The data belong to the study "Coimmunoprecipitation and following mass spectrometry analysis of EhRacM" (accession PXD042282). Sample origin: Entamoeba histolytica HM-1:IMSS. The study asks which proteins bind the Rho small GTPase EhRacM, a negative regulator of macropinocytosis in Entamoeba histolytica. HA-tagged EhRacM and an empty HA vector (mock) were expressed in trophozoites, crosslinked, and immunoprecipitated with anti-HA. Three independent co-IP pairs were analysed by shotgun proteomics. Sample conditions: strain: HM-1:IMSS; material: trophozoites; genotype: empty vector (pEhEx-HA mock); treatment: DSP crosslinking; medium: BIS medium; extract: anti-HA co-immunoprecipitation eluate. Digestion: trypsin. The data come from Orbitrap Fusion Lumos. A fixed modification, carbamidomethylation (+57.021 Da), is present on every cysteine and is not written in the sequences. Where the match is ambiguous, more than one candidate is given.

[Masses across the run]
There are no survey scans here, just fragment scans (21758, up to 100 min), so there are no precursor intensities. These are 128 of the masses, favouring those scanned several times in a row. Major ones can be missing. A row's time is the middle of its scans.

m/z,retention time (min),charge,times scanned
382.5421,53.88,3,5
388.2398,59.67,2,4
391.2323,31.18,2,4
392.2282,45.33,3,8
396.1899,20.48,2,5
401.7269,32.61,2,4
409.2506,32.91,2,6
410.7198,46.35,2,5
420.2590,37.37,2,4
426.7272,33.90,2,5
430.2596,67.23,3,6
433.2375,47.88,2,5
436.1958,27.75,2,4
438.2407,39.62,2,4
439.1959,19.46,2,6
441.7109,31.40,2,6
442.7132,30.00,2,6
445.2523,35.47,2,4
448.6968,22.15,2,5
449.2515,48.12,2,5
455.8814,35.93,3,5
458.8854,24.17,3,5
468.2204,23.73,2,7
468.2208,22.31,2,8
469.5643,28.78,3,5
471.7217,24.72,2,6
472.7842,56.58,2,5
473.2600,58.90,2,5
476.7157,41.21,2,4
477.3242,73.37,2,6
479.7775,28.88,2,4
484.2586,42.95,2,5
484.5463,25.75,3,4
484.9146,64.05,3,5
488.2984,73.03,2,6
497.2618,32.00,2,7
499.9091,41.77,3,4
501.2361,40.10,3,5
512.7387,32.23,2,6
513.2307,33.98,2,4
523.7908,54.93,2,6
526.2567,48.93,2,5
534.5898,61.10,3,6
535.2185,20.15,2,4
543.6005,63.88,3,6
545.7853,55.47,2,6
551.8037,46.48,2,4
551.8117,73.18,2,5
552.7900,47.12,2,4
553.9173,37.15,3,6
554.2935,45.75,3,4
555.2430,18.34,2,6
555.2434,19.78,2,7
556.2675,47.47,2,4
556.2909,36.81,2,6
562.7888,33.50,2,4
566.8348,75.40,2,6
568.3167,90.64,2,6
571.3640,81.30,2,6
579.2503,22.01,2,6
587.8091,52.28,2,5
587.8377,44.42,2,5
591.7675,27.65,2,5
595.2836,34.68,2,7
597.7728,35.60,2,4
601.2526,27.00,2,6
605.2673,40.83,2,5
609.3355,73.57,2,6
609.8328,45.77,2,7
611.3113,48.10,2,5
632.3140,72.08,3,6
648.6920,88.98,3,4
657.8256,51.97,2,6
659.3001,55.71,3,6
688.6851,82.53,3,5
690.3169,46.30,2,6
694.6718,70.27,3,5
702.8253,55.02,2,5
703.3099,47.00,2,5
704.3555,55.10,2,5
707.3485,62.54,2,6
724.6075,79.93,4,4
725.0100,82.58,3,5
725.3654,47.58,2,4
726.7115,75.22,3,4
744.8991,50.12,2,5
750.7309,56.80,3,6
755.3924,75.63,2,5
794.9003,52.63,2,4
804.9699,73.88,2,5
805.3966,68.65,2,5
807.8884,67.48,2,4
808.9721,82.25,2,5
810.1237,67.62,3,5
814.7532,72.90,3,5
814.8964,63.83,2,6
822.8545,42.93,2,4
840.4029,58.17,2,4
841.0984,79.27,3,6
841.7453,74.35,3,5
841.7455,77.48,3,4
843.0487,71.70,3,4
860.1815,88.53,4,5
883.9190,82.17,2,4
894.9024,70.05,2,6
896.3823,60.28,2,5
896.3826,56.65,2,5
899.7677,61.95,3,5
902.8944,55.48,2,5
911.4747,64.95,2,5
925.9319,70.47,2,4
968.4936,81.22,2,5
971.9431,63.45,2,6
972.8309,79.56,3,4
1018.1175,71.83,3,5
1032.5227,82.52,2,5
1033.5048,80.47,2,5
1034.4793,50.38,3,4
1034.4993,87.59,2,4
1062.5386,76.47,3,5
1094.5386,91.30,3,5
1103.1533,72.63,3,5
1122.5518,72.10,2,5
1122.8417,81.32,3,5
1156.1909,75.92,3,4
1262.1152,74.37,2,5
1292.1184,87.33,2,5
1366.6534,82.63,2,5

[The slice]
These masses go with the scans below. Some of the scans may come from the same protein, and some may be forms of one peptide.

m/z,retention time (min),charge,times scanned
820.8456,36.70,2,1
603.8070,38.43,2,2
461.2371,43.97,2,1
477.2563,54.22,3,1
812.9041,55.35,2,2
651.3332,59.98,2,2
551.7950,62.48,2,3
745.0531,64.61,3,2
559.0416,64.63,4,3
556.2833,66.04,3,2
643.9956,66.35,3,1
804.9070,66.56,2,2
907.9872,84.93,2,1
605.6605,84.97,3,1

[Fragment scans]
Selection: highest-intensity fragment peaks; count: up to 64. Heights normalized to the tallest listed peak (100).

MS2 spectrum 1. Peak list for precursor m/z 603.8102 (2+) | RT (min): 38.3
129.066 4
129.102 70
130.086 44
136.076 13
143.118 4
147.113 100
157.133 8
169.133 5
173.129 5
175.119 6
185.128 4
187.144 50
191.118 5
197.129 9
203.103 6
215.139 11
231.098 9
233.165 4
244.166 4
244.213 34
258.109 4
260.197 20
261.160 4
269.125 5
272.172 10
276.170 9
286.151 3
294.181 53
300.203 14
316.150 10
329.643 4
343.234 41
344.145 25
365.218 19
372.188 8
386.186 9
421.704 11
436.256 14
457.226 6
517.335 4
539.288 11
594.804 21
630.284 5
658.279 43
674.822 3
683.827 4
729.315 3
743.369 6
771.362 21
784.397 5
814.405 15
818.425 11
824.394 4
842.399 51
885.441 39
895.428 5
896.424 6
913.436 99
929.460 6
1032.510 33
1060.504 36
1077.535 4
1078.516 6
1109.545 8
Candidates, best first:
#1 ERENEIAAFK [0.99]
From: Unconventional myosin IB (EHI_110810, C4LUC7)
Ions assigned: y1 (147.11) | y2 (294.18) | y3 (365.22) | y4 (436.26) | y9++ (539.29) | b2 (286.15) | b5 (658.28) | b5++ (329.64) | b6 (771.36) | b6++ (386.19) | b7 (842.40) | b7++ (421.70) | b8 (913.44) | b8++ (457.23) | b9 (1060.50) | y1-H2O (129.10) | y1-NH3 (130.09) | y2-H2O (276.17) | b2-NH3 (269.13) | b7-H2O (824.39) | b8-H2O (895.43) | a5 (630.28) | a6 (743.37) | a7 (814.41) | a8 (885.44) | a9 (1032.51) | p-H2O++ (594.80) | internal-IA-CO (157.13) | internal-IA (185.13) | b8-H2O isotope (896.42)

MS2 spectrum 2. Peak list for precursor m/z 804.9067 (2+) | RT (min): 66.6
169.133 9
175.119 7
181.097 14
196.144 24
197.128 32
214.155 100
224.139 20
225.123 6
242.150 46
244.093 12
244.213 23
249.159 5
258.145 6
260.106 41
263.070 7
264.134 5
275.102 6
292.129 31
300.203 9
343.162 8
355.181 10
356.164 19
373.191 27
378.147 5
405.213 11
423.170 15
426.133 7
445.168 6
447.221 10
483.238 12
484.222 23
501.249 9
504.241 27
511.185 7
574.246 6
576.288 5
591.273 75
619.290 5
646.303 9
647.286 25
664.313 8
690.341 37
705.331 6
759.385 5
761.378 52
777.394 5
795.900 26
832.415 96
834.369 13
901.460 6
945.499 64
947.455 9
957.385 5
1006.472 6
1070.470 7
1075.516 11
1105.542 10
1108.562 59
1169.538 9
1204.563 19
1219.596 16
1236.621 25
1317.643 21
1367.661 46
Candidates, best first:
#1 QIMQYIAAVSGGNEK [0.99]
From: Unconventional myosin IB (EHI_110810, C4LUC7)
Ions assigned: y4 (447.22) | y5 (504.24) | y6 (591.27) | y7 (690.34) | y8 (761.38) | y9 (832.42) | y10 (945.50) | y11 (1108.56) | y12 (1236.62) | y13 (1367.66) | b2 (242.15) | b3 (373.19) | b4 (501.25) | b5 (664.31) | b6 (777.39) | y2-H2O (258.15) | y6-NH3 (574.25) | b2-H2O (224.14) | b2-NH3 (225.12) | b3-H2O (355.18) | b3-NH3 (356.16) | b4-H2O (483.24) | b4-NH3 (484.22) | b5-H2O (646.30) | b5-NH3 (647.29) | b6-H2O (759.39) | b8-H2O (901.46) | a2 (214.16) | p-H2O++ (795.90) | internal-MQ (260.11) | internal-QY-CO (264.13) | internal-QY (292.13) | internal-QYI (405.21) | internal-MQY (423.17)
Probable second peptide in the scan: ENVVVIDM[Oxidation]WYGNR (2+), giving y1 (175.12) | b2 (244.09) | b3 (343.16) | y7 (957.39) | y8 (1070.47) | y9 (1169.54)

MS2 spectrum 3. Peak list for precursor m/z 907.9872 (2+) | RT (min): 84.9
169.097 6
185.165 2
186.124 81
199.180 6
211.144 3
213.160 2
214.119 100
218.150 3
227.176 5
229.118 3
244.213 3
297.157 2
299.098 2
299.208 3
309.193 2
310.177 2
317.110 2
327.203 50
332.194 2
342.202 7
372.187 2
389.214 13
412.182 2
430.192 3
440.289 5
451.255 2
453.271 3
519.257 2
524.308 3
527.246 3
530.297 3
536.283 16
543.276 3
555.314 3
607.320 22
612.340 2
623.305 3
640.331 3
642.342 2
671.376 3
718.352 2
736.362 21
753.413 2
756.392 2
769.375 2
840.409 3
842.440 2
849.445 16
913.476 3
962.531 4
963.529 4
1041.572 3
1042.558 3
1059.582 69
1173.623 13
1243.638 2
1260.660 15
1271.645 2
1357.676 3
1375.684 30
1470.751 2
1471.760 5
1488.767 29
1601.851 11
Candidates, best first:
#1 NVILDSNPLLEAFGNAK [0.99]
From: Unconventional myosin IB (EHI_110810, C4LUC7)
Ions assigned: y2 (218.15) | y3 (332.19) | y4 (389.21) | y5 (536.28) | y6 (607.32) | y7 (736.36) | y8 (849.45) | y9 (962.53) | y10 (1059.58) | y10++ (530.30) | y11 (1173.62) | y12 (1260.66) | y13 (1375.68) | y14 (1488.77) | y15 (1601.85) | b2 (214.12) | b3 (327.20) | b4 (440.29) | b5 (555.31) | b6 (642.34) | b7 (756.39) | y4-NH3 (372.19) | y5-NH3 (519.26) | y7-H2O (718.35) | y10-H2O (1041.57) | y10-NH3 (1042.56) | y12-NH3 (1243.64) | y13-H2O (1357.68) | y14-H2O (1470.75) | b3-H2O (309.19) | b3-NH3 (310.18) | a2 (186.12) | a3 (299.21) | internal-VI-CO (185.17) | internal-IL-CO (199.18) | internal-PL (211.14) | internal-VI (213.16) | internal-IL (227.18) | internal-LD (229.12) | internal-DSN-H2O (299.10) | internal-DSN (317.11) | internal-ILD (342.20) | internal-LDSN (430.19) | internal-PLLE (453.27) | internal-PLLEA (524.31) | internal-PLLEAF (671.38) | y9 isotope (963.53)

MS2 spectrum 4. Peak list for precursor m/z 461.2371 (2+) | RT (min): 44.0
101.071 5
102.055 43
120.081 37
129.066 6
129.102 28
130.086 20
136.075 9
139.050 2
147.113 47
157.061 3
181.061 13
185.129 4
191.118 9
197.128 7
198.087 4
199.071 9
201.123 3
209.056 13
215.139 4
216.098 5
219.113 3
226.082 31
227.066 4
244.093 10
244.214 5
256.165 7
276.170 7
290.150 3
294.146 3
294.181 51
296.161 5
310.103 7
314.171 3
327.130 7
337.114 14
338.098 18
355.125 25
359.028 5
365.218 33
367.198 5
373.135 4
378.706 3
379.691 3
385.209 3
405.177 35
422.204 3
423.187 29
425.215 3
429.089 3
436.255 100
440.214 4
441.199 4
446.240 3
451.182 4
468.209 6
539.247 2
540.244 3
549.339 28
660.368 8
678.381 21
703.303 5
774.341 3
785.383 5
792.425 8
Relative to scan 1, the neutral mass is about 285.15 Da lighter. Shared peaks include scan 1's y1, y2, y3 and y4. Shifted by that mass: scan 1's b5 to 373.14 (b3 here).
Candidates, best first:
#1 ENEIAAFK [0.99]
From: Unconventional myosin IB (EHI_110810, C4LUC7)
Ions assigned: y1 (147.11) | y2 (294.18) | y3 (365.22) | y4 (436.26) | y5 (549.34) | y6 (678.38) | y7 (792.43) | b2 (244.09) | b3 (373.14) | y1-H2O (129.10) | y1-NH3 (130.09) | y2-H2O (276.17) | y6-H2O (660.37) | b2-H2O (226.08) | b2-NH3 (227.07) | b3-H2O (355.13) | b4-H2O (468.21) | b5-H2O (539.25) | a1 (102.06) | a2 (216.10) | internal-IA (185.13) | internal-AF-CO (191.12) | internal-AF (219.11) | internal-IAA (256.17) | internal-AAF (290.15) | internal-EIA-H2O (296.16) | internal-EIA (314.17) | internal-EIAA (385.21) | F immonium (120.08)

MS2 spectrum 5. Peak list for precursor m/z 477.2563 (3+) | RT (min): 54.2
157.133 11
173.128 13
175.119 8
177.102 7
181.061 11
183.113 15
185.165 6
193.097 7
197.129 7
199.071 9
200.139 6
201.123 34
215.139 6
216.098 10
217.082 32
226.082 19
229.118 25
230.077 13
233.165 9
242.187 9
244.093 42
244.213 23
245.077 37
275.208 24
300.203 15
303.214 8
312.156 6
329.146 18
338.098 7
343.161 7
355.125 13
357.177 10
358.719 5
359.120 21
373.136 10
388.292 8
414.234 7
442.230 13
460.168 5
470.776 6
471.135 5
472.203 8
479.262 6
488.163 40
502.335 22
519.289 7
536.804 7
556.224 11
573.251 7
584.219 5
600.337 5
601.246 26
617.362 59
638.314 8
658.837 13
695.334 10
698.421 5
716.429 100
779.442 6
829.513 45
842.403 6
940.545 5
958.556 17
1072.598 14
Candidates, best first:
#1 IDENEIVDNLKK [0.99]
From: Unconventional myosin IB (EHI_110810, C4LUC7)
Ions assigned: y2 (275.21) | y3 (388.29) | y4 (502.34) | y5 (617.36) | y6 (716.43) | y6++ (358.72) | y7 (829.51) | y8 (958.56) | y9 (1072.60) | y9++ (536.80) | y11++ (658.84) | b2 (229.12) | b4 (472.20) | b5 (601.25) | y5-NH3 (600.34) | y6-H2O (698.42) | y8-H2O (940.55) | y8-H2O++ (470.78) | b5-NH3 (584.22) | a2 (201.12) | a5 (573.25) | internal-EN-CO (216.10) | internal-DE-CO (217.08) | internal-EN-H2O (226.08) | internal-DN (230.08) | internal-LK (242.19) | internal-EN (244.09) | internal-DE (245.08) | internal-VDN (329.15) | internal-DNL (343.16) | internal-ENE-H2O (355.13) | internal-NEI (357.18) | internal-DEN (359.12) | internal-ENE (373.14) | internal-IVDN (442.23) | internal-DENE (488.16)

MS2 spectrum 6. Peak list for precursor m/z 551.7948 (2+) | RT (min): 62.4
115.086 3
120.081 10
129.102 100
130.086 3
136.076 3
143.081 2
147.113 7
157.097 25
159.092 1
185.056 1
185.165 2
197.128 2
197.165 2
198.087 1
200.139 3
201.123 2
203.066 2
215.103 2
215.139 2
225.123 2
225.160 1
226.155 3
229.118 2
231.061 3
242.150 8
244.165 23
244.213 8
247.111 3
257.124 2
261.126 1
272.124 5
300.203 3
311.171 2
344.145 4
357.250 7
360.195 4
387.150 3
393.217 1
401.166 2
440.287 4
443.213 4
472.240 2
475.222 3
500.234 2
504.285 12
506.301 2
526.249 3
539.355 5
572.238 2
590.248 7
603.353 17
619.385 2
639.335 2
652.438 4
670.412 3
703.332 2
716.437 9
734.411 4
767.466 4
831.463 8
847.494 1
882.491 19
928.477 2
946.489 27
Candidates, best first:
#1 GVDDLVM[Oxidation]LPK [0.99]
From: Unconventional myosin IB (EHI_110810, C4LUC7)
Ions assigned: y1 (147.11) | y2 (244.17) | y3 (357.25) | y4 (504.29) | y5 (603.35) | y6 (716.44) | y7 (831.46) | y8 (946.49) | b2 (157.10) | b3 (272.12) | b4 (387.15) | b5 (500.23) | y1-NH3 (130.09) | y2-H2O (226.16) | y4-CH4SO (440.29) | y5-CH4SO (539.36) | y6-CH4SO (652.44) | y7-CH4SO (767.47) | y8-CH4SO (882.49) | y8-H2O (928.48) | a2 (129.10) | a5 (472.24) | internal-DL-CO (201.12) | internal-DD-CO (203.07) | internal-VD (215.10) | internal-DL (229.12) | internal-DD (231.06) | internal-VM[Oxidation] (247.11) | internal-M[Oxidation]L (261.13) | internal-DDL (344.15) | internal-LVM[Oxidation] (360.20) | internal-VDDL (443.21) | internal-DLVM[Oxidation] (475.22)

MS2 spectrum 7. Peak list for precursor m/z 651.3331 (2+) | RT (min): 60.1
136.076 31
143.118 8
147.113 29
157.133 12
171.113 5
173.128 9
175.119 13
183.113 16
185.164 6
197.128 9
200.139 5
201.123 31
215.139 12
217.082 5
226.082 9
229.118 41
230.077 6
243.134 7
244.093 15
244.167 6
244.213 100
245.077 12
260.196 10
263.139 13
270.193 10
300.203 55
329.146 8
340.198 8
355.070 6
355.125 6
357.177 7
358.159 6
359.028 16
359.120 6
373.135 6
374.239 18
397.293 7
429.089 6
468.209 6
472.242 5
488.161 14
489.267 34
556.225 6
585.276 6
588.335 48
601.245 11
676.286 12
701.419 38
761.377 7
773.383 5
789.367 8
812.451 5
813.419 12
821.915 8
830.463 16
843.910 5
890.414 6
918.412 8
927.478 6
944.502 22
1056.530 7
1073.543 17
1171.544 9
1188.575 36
Relative to scan 5, this peptide measures about 128.10 Da lighter. The peaks in common include scan 5's b2 and b5. Moved by the same mass: that scan's y2 to 147.11 (y1 here), y3 to 260.20 (y2 here), y4 to 374.24 (y3 here), y5 to 489.27 (y4 here), y6 to 588.34 (y5 here).
Candidates, best first:
#1 IDENEIVDNLK [0.99]
From: Unconventional myosin IB (EHI_110810, C4LUC7)
Ions assigned: y1 (147.11) | y2 (260.20) | y3 (374.24) | y4 (489.27) | y5 (588.34) | y6 (701.42) | y7 (830.46) | y8 (944.50) | y9 (1073.54) | y10 (1188.58) | b2 (229.12) | b3 (358.16) | b5 (601.25) | y4-NH3 (472.24) | y7-H2O (812.45) | y8-NH3 (927.48) | y9-NH3 (1056.53) | y10-NH3 (1171.54) | a2 (201.12) | internal-EI-CO (215.14) | internal-DE-CO (217.08) | internal-EN-H2O (226.08) | internal-DN (230.08) | internal-EI (243.13) | internal-EN (244.09) | internal-DE (245.08) | internal-VDN (329.15) | internal-ENE-H2O (355.13) | internal-NEI (357.18) | internal-DEN (359.12) | internal-ENE (373.14) | internal-DENE (488.16)

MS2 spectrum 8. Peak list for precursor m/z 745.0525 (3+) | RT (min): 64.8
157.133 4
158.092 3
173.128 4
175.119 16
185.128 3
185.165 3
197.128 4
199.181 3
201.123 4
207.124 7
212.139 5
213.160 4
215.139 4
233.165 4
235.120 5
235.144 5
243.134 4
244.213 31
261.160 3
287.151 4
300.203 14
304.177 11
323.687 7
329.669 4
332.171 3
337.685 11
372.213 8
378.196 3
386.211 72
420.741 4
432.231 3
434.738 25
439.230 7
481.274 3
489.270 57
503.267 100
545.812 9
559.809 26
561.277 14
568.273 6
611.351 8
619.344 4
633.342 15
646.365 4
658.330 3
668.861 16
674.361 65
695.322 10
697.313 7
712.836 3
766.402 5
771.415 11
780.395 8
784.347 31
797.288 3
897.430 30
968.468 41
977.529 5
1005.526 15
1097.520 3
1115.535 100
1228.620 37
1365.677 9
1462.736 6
Candidates, best first:
#1 FRQELPPHIFALSEETYR [0.99]
From: Unconventional myosin IB (EHI_110810, C4LUC7)
Ions assigned: y1 (175.12) | y3 (439.23) | y4 (568.27) | y5 (697.31) | y6 (784.35) | y7 (897.43) | y8 (968.47) | y9 (1115.54) | y10 (1228.62) | y11 (1365.68) | y12 (1462.74) | y13++ (780.40) | b2 (304.18) | b3 (432.23) | b4 (561.28) | b5 (674.36) | b5++ (337.69) | b6 (771.42) | b6++ (386.21) | b7++ (434.74) | b8 (1005.53) | b8++ (503.27) | b9++ (559.81) | b10++ (633.34) | b11++ (668.86) | y1-NH3 (158.09) | y9-H2O (1097.52) | b2-NH3 (287.15) | a5 (646.37) | a8 (977.53) | internal-AL-CO (157.13) | internal-LS-CO (173.13) | internal-AL (185.13) | internal-LS (201.12) | internal-PH-CO (207.12) | internal-EL-CO (215.14) | internal-IF-CO (233.17) | internal-PH (235.12) | internal-EL (243.13) | internal-IF (261.16) | internal-PPH (332.17)

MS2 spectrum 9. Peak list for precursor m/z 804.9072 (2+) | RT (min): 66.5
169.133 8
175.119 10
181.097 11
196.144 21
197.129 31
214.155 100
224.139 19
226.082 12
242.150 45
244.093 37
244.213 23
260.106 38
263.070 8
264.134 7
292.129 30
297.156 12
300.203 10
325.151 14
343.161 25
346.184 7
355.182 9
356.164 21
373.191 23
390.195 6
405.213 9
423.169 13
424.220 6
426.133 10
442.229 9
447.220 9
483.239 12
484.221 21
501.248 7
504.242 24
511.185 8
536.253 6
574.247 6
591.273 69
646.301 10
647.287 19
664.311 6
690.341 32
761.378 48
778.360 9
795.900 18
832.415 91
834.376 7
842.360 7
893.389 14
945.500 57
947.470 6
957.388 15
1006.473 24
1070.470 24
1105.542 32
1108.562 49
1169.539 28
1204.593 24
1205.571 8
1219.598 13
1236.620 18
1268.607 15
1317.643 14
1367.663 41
The same precursor as scan 2 and at about the same time. Recurring here: scan 2's y6, y7, y8, y9, y10, y11, y12 and y13.
Candidates, best first:
#1 QIMQYIAAVSGGNEK [0.99]
From: Unconventional myosin IB (EHI_110810, C4LUC7)
Ions assigned: y3 (390.20) | y4 (447.22) | y5 (504.24) | y6 (591.27) | y7 (690.34) | y8 (761.38) | y9 (832.42) | y10 (945.50) | y11 (1108.56) | y12 (1236.62) | y13 (1367.66) | b2 (242.15) | b3 (373.19) | b4 (501.25) | b5 (664.31) | y6-NH3 (574.25) | b2-H2O (224.14) | b3-H2O (355.18) | b3-NH3 (356.16) | b4-H2O (483.24) | b4-NH3 (484.22) | b5-H2O (646.30) | b5-NH3 (647.29) | a2 (214.16) | p-H2O++ (795.90) | internal-MQ (260.11) | internal-QY-CO (264.13) | internal-QY (292.13) | internal-QYI (405.21) | internal-MQY (423.17) | internal-IMQY (536.25)
Probable second peptide in the scan: ENVVVIDM[Oxidation]WYGNR (2+), giving y1 (175.12) | b2 (244.09) | b3 (343.16) | y3 (346.18) | b4 (442.23) | y6 (842.36) | y7 (957.39) | y8 (1070.47) | y9 (1169.54) | y10 (1268.61)

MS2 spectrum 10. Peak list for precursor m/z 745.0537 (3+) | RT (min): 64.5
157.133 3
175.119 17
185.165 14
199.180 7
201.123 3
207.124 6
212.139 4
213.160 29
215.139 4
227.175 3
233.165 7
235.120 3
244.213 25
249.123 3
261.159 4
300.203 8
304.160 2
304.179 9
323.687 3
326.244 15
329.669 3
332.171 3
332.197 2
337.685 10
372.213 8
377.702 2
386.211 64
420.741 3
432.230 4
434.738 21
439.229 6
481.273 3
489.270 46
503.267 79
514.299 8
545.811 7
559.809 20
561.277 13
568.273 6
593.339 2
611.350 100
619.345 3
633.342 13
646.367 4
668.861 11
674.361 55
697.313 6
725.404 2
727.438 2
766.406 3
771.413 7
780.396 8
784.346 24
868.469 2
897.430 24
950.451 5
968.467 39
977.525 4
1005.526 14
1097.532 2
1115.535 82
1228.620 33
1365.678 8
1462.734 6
Same precursor as scan 8 and at about the same time. The peaks in common include that scan's y6, y7, y8, y9, y10, y11, y12 and y13++.
Candidates, best first:
#1 FRQELPPHIFALSEETYR [0.99]
From: Unconventional myosin IB (EHI_110810, C4LUC7)
Ions assigned: y1 (175.12) | y3 (439.23) | y4 (568.27) | y5 (697.31) | y6 (784.35) | y7 (897.43) | y8 (968.47) | y9 (1115.54) | y10 (1228.62) | y11 (1365.68) | y12 (1462.73) | y13++ (780.40) | b2 (304.18) | b3 (432.23) | b4 (561.28) | b5 (674.36) | b5++ (337.69) | b6 (771.41) | b6++ (386.21) | b7 (868.47) | b7++ (434.74) | b8 (1005.53) | b8++ (503.27) | b9++ (559.81) | b10++ (633.34) | b11++ (668.86) | b12++ (725.40) | y8-H2O (950.45) | y9-H2O (1097.53) | b6-NH3++ (377.70) | a5 (646.37) | a8 (977.53) | internal-LS (201.12) | internal-PH-CO (207.12) | internal-IF-CO (233.17) | internal-PH (235.12) | internal-IF (261.16) | internal-PPH (332.17) | internal-IFA (332.20)

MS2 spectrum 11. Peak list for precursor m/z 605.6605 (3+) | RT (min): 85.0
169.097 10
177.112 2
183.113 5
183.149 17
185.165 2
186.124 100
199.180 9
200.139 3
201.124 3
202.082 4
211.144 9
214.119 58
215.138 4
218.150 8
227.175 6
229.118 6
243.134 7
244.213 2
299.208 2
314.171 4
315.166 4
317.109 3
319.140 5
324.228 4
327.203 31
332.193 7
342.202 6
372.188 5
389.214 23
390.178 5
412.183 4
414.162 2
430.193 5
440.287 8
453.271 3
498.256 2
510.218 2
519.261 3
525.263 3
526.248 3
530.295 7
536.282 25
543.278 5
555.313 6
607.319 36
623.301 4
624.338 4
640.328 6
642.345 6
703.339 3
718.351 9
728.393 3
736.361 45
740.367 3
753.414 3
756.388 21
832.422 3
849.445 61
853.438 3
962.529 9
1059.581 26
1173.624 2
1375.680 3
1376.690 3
Same neutral mass as scan 3, at another charge and at about the same time. Recurring here: scan 3's y6, y7, y8, y9, y10, y10++, y11 and y13.
Candidates, best first:
#1 NVILDSNPLLEAFGNAK [0.99]
From: Unconventional myosin IB (EHI_110810, C4LUC7)
Ions assigned: y2 (218.15) | y3 (332.19) | y4 (389.21) | y5 (536.28) | y6 (607.32) | y7 (736.36) | y8 (849.45) | y9 (962.53) | y10 (1059.58) | y10++ (530.30) | y11 (1173.62) | y13 (1375.68) | b2 (214.12) | b3 (327.20) | b4 (440.29) | b5 (555.31) | b6 (642.35) | b7 (756.39) | b8 (853.44) | y2-H2O (200.14) | y2-NH3 (201.12) | y3-NH3 (315.17) | y4-NH3 (372.19) | y7-H2O (718.35) | y8-NH3 (832.42) | b6-H2O (624.34) | a2 (186.12) | a3 (299.21) | a7 (728.39) | internal-PL-CO (183.15) | internal-IL-CO (199.18) | internal-SN (202.08) | internal-PL (211.14) | internal-LE-CO (215.14) | internal-IL (227.18) | internal-LD (229.12) | internal-LE (243.13) | internal-LEA (314.17) | internal-DSN (317.11) | internal-FGN (319.14) | internal-PLL (324.23) | internal-ILD (342.20) | internal-AFGN (390.18) | internal-DSNP (414.16) | internal-LDSN (430.19) | internal-PLLE (453.27) | y13 isotope (1376.69)

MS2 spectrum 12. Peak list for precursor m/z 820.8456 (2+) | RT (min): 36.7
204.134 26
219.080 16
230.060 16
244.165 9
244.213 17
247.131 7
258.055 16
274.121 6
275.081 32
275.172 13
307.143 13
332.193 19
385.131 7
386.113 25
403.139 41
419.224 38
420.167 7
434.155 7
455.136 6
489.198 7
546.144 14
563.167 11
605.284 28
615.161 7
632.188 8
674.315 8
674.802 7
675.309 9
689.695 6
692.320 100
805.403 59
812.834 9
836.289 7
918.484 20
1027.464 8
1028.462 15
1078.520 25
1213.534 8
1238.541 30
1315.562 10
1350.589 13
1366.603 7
Candidates, best first:
#1 CNQCCIISGESGAGK [0.99]
From: Unconventional myosin IB (EHI_110810, C4LUC7)
Ions assigned: y2 (204.13) | y3 (275.17) | y4 (332.19) | y5 (419.22) | y7 (605.28) | y8 (692.32) | y9 (805.40) | y10 (918.48) | y11 (1078.52) | y12 (1238.54) | y13 (1366.60) | b2 (275.08) | b3 (403.14) | b4 (563.17) | b6 (836.29) | y8-H2O (674.32) | y13-H2O++ (674.80) | b2-NH3 (258.06) | b3-H2O (385.13) | b3-NH3 (386.11) | b4-NH3 (546.14) | internal-CI (274.12) | internal-CCI (434.16) | y13-H2O++ isotope (675.31)

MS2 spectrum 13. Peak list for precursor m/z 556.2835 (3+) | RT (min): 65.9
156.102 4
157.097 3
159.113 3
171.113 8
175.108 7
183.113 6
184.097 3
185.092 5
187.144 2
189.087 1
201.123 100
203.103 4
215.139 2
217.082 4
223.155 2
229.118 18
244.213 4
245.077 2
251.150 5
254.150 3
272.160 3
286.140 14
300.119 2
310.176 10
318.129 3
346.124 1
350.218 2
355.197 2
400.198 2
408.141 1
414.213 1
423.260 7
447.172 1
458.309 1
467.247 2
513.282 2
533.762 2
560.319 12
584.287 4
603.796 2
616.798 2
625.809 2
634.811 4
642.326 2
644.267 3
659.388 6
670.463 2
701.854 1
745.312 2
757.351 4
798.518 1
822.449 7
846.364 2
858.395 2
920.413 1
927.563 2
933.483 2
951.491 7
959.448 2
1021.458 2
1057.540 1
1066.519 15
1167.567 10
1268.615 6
Candidates, best first:
#1 DLGLTTDEYVHLYK [0.99]
From: Unconventional myosin IB (EHI_110810, C4LUC7)
Ions assigned: y2 (310.18) | y3 (423.26) | y4 (560.32) | y5 (659.39) | y6 (822.45) | y7 (951.49) | y8 (1066.52) | y8++ (533.76) | y9 (1167.57) | y9++ (584.29) | y10 (1268.62) | y10++ (634.81) | b2 (229.12) | b3 (286.14) | y7-H2O (933.48) | y7-H2O++ (467.25) | y10-H2O++ (625.81) | a2 (201.12) | internal-LG (171.11) | internal-TT-CO (175.11) | internal-TT-H2O (185.09) | internal-LT-CO (187.14) | internal-TD-CO (189.09) | internal-TT (203.10) | internal-LT (215.14) | internal-TD (217.08) | internal-HL-CO (223.16) | internal-DE (245.08) | internal-HL (251.15) | internal-GLT-H2O (254.15) | internal-GLT (272.16) | internal-TTD-H2O (300.12) | internal-TTD (318.13) | internal-TDE (346.12) | internal-VHL (350.22) | internal-YVH (400.20) | internal-DEY (408.14) | internal-HLY (414.21) | internal-TTDE (447.17) | internal-YVHL (513.28)

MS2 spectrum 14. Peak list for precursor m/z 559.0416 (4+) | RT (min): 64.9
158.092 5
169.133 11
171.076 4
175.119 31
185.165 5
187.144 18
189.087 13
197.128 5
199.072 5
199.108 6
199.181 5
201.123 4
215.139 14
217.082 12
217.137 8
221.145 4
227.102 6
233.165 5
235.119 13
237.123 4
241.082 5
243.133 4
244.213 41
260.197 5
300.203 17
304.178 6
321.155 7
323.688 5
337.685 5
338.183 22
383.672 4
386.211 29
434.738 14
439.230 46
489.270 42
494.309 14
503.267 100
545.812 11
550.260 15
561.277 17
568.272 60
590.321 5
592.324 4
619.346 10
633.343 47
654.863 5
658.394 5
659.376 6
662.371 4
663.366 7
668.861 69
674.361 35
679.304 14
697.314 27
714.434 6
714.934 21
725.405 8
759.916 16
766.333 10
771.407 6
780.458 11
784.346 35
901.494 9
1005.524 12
Same neutral mass as scan 8, in a different charge state and at about the same time. Recurring here: that scan's b8++, b10++, b11++, y1, y3, y4, y5 and y6.
Candidates, best first:
#1 FRQELPPHIFALSEETYR [0.99]
From: Unconventional myosin IB (EHI_110810, C4LUC7)
Ions assigned: y1 (175.12) | y2 (338.18) | y3 (439.23) | y4 (568.27) | y5 (697.31) | y6 (784.35) | b2 (304.18) | b4 (561.28) | b5 (674.36) | b5++ (337.69) | b6++ (386.21) | b7++ (434.74) | b8 (1005.52) | b8++ (503.27) | b10++ (633.34) | b11++ (668.86) | b12++ (725.41) | y1-NH3 (158.09) | y2-NH3 (321.16) | y4-H2O (550.26) | y5-H2O (679.30) | y6-H2O (766.33) | y6-H2O++ (383.67) | b13-H2O++ (759.92) | internal-SE-CO (189.09) | internal-SE-H2O (199.07) | internal-LS (201.12) | internal-EL-CO (215.14) | internal-SE (217.08) | internal-PH (235.12) | internal-EL (243.13) | internal-PPHIF (592.32) | internal-PPHIFA (663.37)

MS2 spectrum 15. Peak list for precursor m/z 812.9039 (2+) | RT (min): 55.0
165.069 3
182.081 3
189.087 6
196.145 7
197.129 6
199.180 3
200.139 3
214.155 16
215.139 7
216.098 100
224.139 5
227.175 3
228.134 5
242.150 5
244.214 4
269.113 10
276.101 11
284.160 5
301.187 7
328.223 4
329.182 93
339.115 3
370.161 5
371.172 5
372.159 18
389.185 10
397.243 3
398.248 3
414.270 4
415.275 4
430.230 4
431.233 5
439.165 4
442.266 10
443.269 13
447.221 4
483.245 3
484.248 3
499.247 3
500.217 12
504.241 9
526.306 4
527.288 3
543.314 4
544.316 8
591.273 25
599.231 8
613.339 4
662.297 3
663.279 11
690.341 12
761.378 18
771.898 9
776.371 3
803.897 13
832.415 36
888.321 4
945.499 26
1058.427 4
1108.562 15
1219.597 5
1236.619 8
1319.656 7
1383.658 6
Against scan 9, this peptide measures about 15.99 Da heavier. Shared peaks include that scan's y5, y6, y7, y8, y9, y10, y11 and y12. Moved by the same mass: that scan's b3 to 389.19, y13 to 1383.66.
Candidates, best first:
#1 QIM[Oxidation]QYIAAVSGGNEK [0.99]
From: Unconventional myosin IB (EHI_110810, C4LUC7)
Ions assigned: y4 (447.22) | y5 (504.24) | y6 (591.27) | y7 (690.34) | y8 (761.38) | y9 (832.42) | y10 (945.50) | y11 (1108.56) | y12 (1236.62) | y13 (1383.66) | b2 (242.15) | b3 (389.19) | y12-NH3 (1219.60) | y13-CH4SO (1319.66) | b2-H2O (224.14) | b3-H2O (371.17) | b3-NH3 (372.16) | b4-NH3 (500.22) | b5-H2O (662.30) | b5-NH3 (663.28) | b6-NH3 (776.37) | a2 (214.16) | p-H2O++ (803.90) | internal-AAVS (329.18) | internal-M[Oxidation]QY (439.17)

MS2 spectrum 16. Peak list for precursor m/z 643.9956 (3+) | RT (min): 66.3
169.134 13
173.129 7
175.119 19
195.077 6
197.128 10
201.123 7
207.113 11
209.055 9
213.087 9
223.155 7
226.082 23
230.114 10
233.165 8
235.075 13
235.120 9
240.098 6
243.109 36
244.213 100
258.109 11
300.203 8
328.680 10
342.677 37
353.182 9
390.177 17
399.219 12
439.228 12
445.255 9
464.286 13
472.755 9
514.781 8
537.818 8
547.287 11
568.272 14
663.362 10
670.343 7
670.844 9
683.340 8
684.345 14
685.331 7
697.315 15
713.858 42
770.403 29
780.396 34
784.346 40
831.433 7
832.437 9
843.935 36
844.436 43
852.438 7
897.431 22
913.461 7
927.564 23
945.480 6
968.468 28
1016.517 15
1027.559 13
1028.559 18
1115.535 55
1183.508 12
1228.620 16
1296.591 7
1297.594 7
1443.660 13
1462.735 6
Relative to scan 8, the neutral mass is about 303.17 Da lighter. Recurring here: that scan's y5, y6, y7, y8, y9, y10, y12 and y13++. Shifted by that mass: scan 8's b4 to 258.11 (b2 here).
Candidates, best first:
#1 QELPPHIFALSEETYR [0.99]
From: Unconventional myosin IB (EHI_110810, C4LUC7)
Ions assigned: y1 (175.12) | y3 (439.23) | y4 (568.27) | y5 (697.32) | y6 (784.35) | y7 (897.43) | y8 (968.47) | y9 (1115.54) | y10 (1228.62) | y11++ (683.34) | y12 (1462.74) | y13++ (780.40) | b2 (258.11) | b2-H2O (240.10) | b3-H2O (353.18) | b5-H2O (547.29) | b6-H2O (684.35) | b6-NH3 (685.33) | b6-H2O++ (342.68) | b7-H2O++ (399.22) | b8-NH3 (945.48) | b8-H2O++ (472.76) | b9-NH3 (1016.52) | a2 (230.11) | internal-LPPH (445.26) | internal-PPHIFA (663.36)

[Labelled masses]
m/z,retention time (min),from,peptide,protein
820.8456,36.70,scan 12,CNQCCIISGESGAGK,Unconventional myosin IB (C4LUC7)
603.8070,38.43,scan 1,ERENEIAAFK,Unconventional myosin IB (C4LUC7)
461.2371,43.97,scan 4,ENEIAAFK,Unconventional myosin IB (C4LUC7)
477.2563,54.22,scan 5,IDENEIVDNLKK,Unconventional myosin IB (C4LUC7)
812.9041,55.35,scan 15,QIM[Oxidation]QYIAAVSGGNEK,Unconventional myosin IB (C4LUC7)
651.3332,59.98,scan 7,IDENEIVDNLK,Unconventional myosin IB (C4LUC7)
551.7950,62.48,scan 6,GVDDLVM[Oxidation]LPK,Unconventional myosin IB (C4LUC7)
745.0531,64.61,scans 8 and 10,FRQELPPHIFALSEETYR,Unconventional myosin IB (C4LUC7)
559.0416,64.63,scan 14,FRQELPPHIFALSEETYR,Unconventional myosin IB (C4LUC7)
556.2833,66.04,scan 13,DLGLTTDEYVHLYK,Unconventional myosin IB (C4LUC7)
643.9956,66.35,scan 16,QELPPHIFALSEETYR,Unconventional myosin IB (C4LUC7)
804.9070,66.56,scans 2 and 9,QIMQYIAAVSGGNEK,Unconventional myosin IB (C4LUC7)
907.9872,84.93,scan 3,NVILDSNPLLEAFGNAK,Unconventional myosin IB (C4LUC7)
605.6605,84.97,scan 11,NVILDSNPLLEAFGNAK,Unconventional myosin IB (C4LUC7)

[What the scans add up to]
- Scans 1, 2, 3, 4, 5, 6, 7, 8, 9, 10, 11, 12, 13, 14, 15 and 16: 11 peptides of Unconventional myosin IB (EHI_110810, C4LUC7). These scans cover residues 12-21, 30-51, 74-87, 90-107, 114-128, 134-148 and 154-170 of its 1049 residues.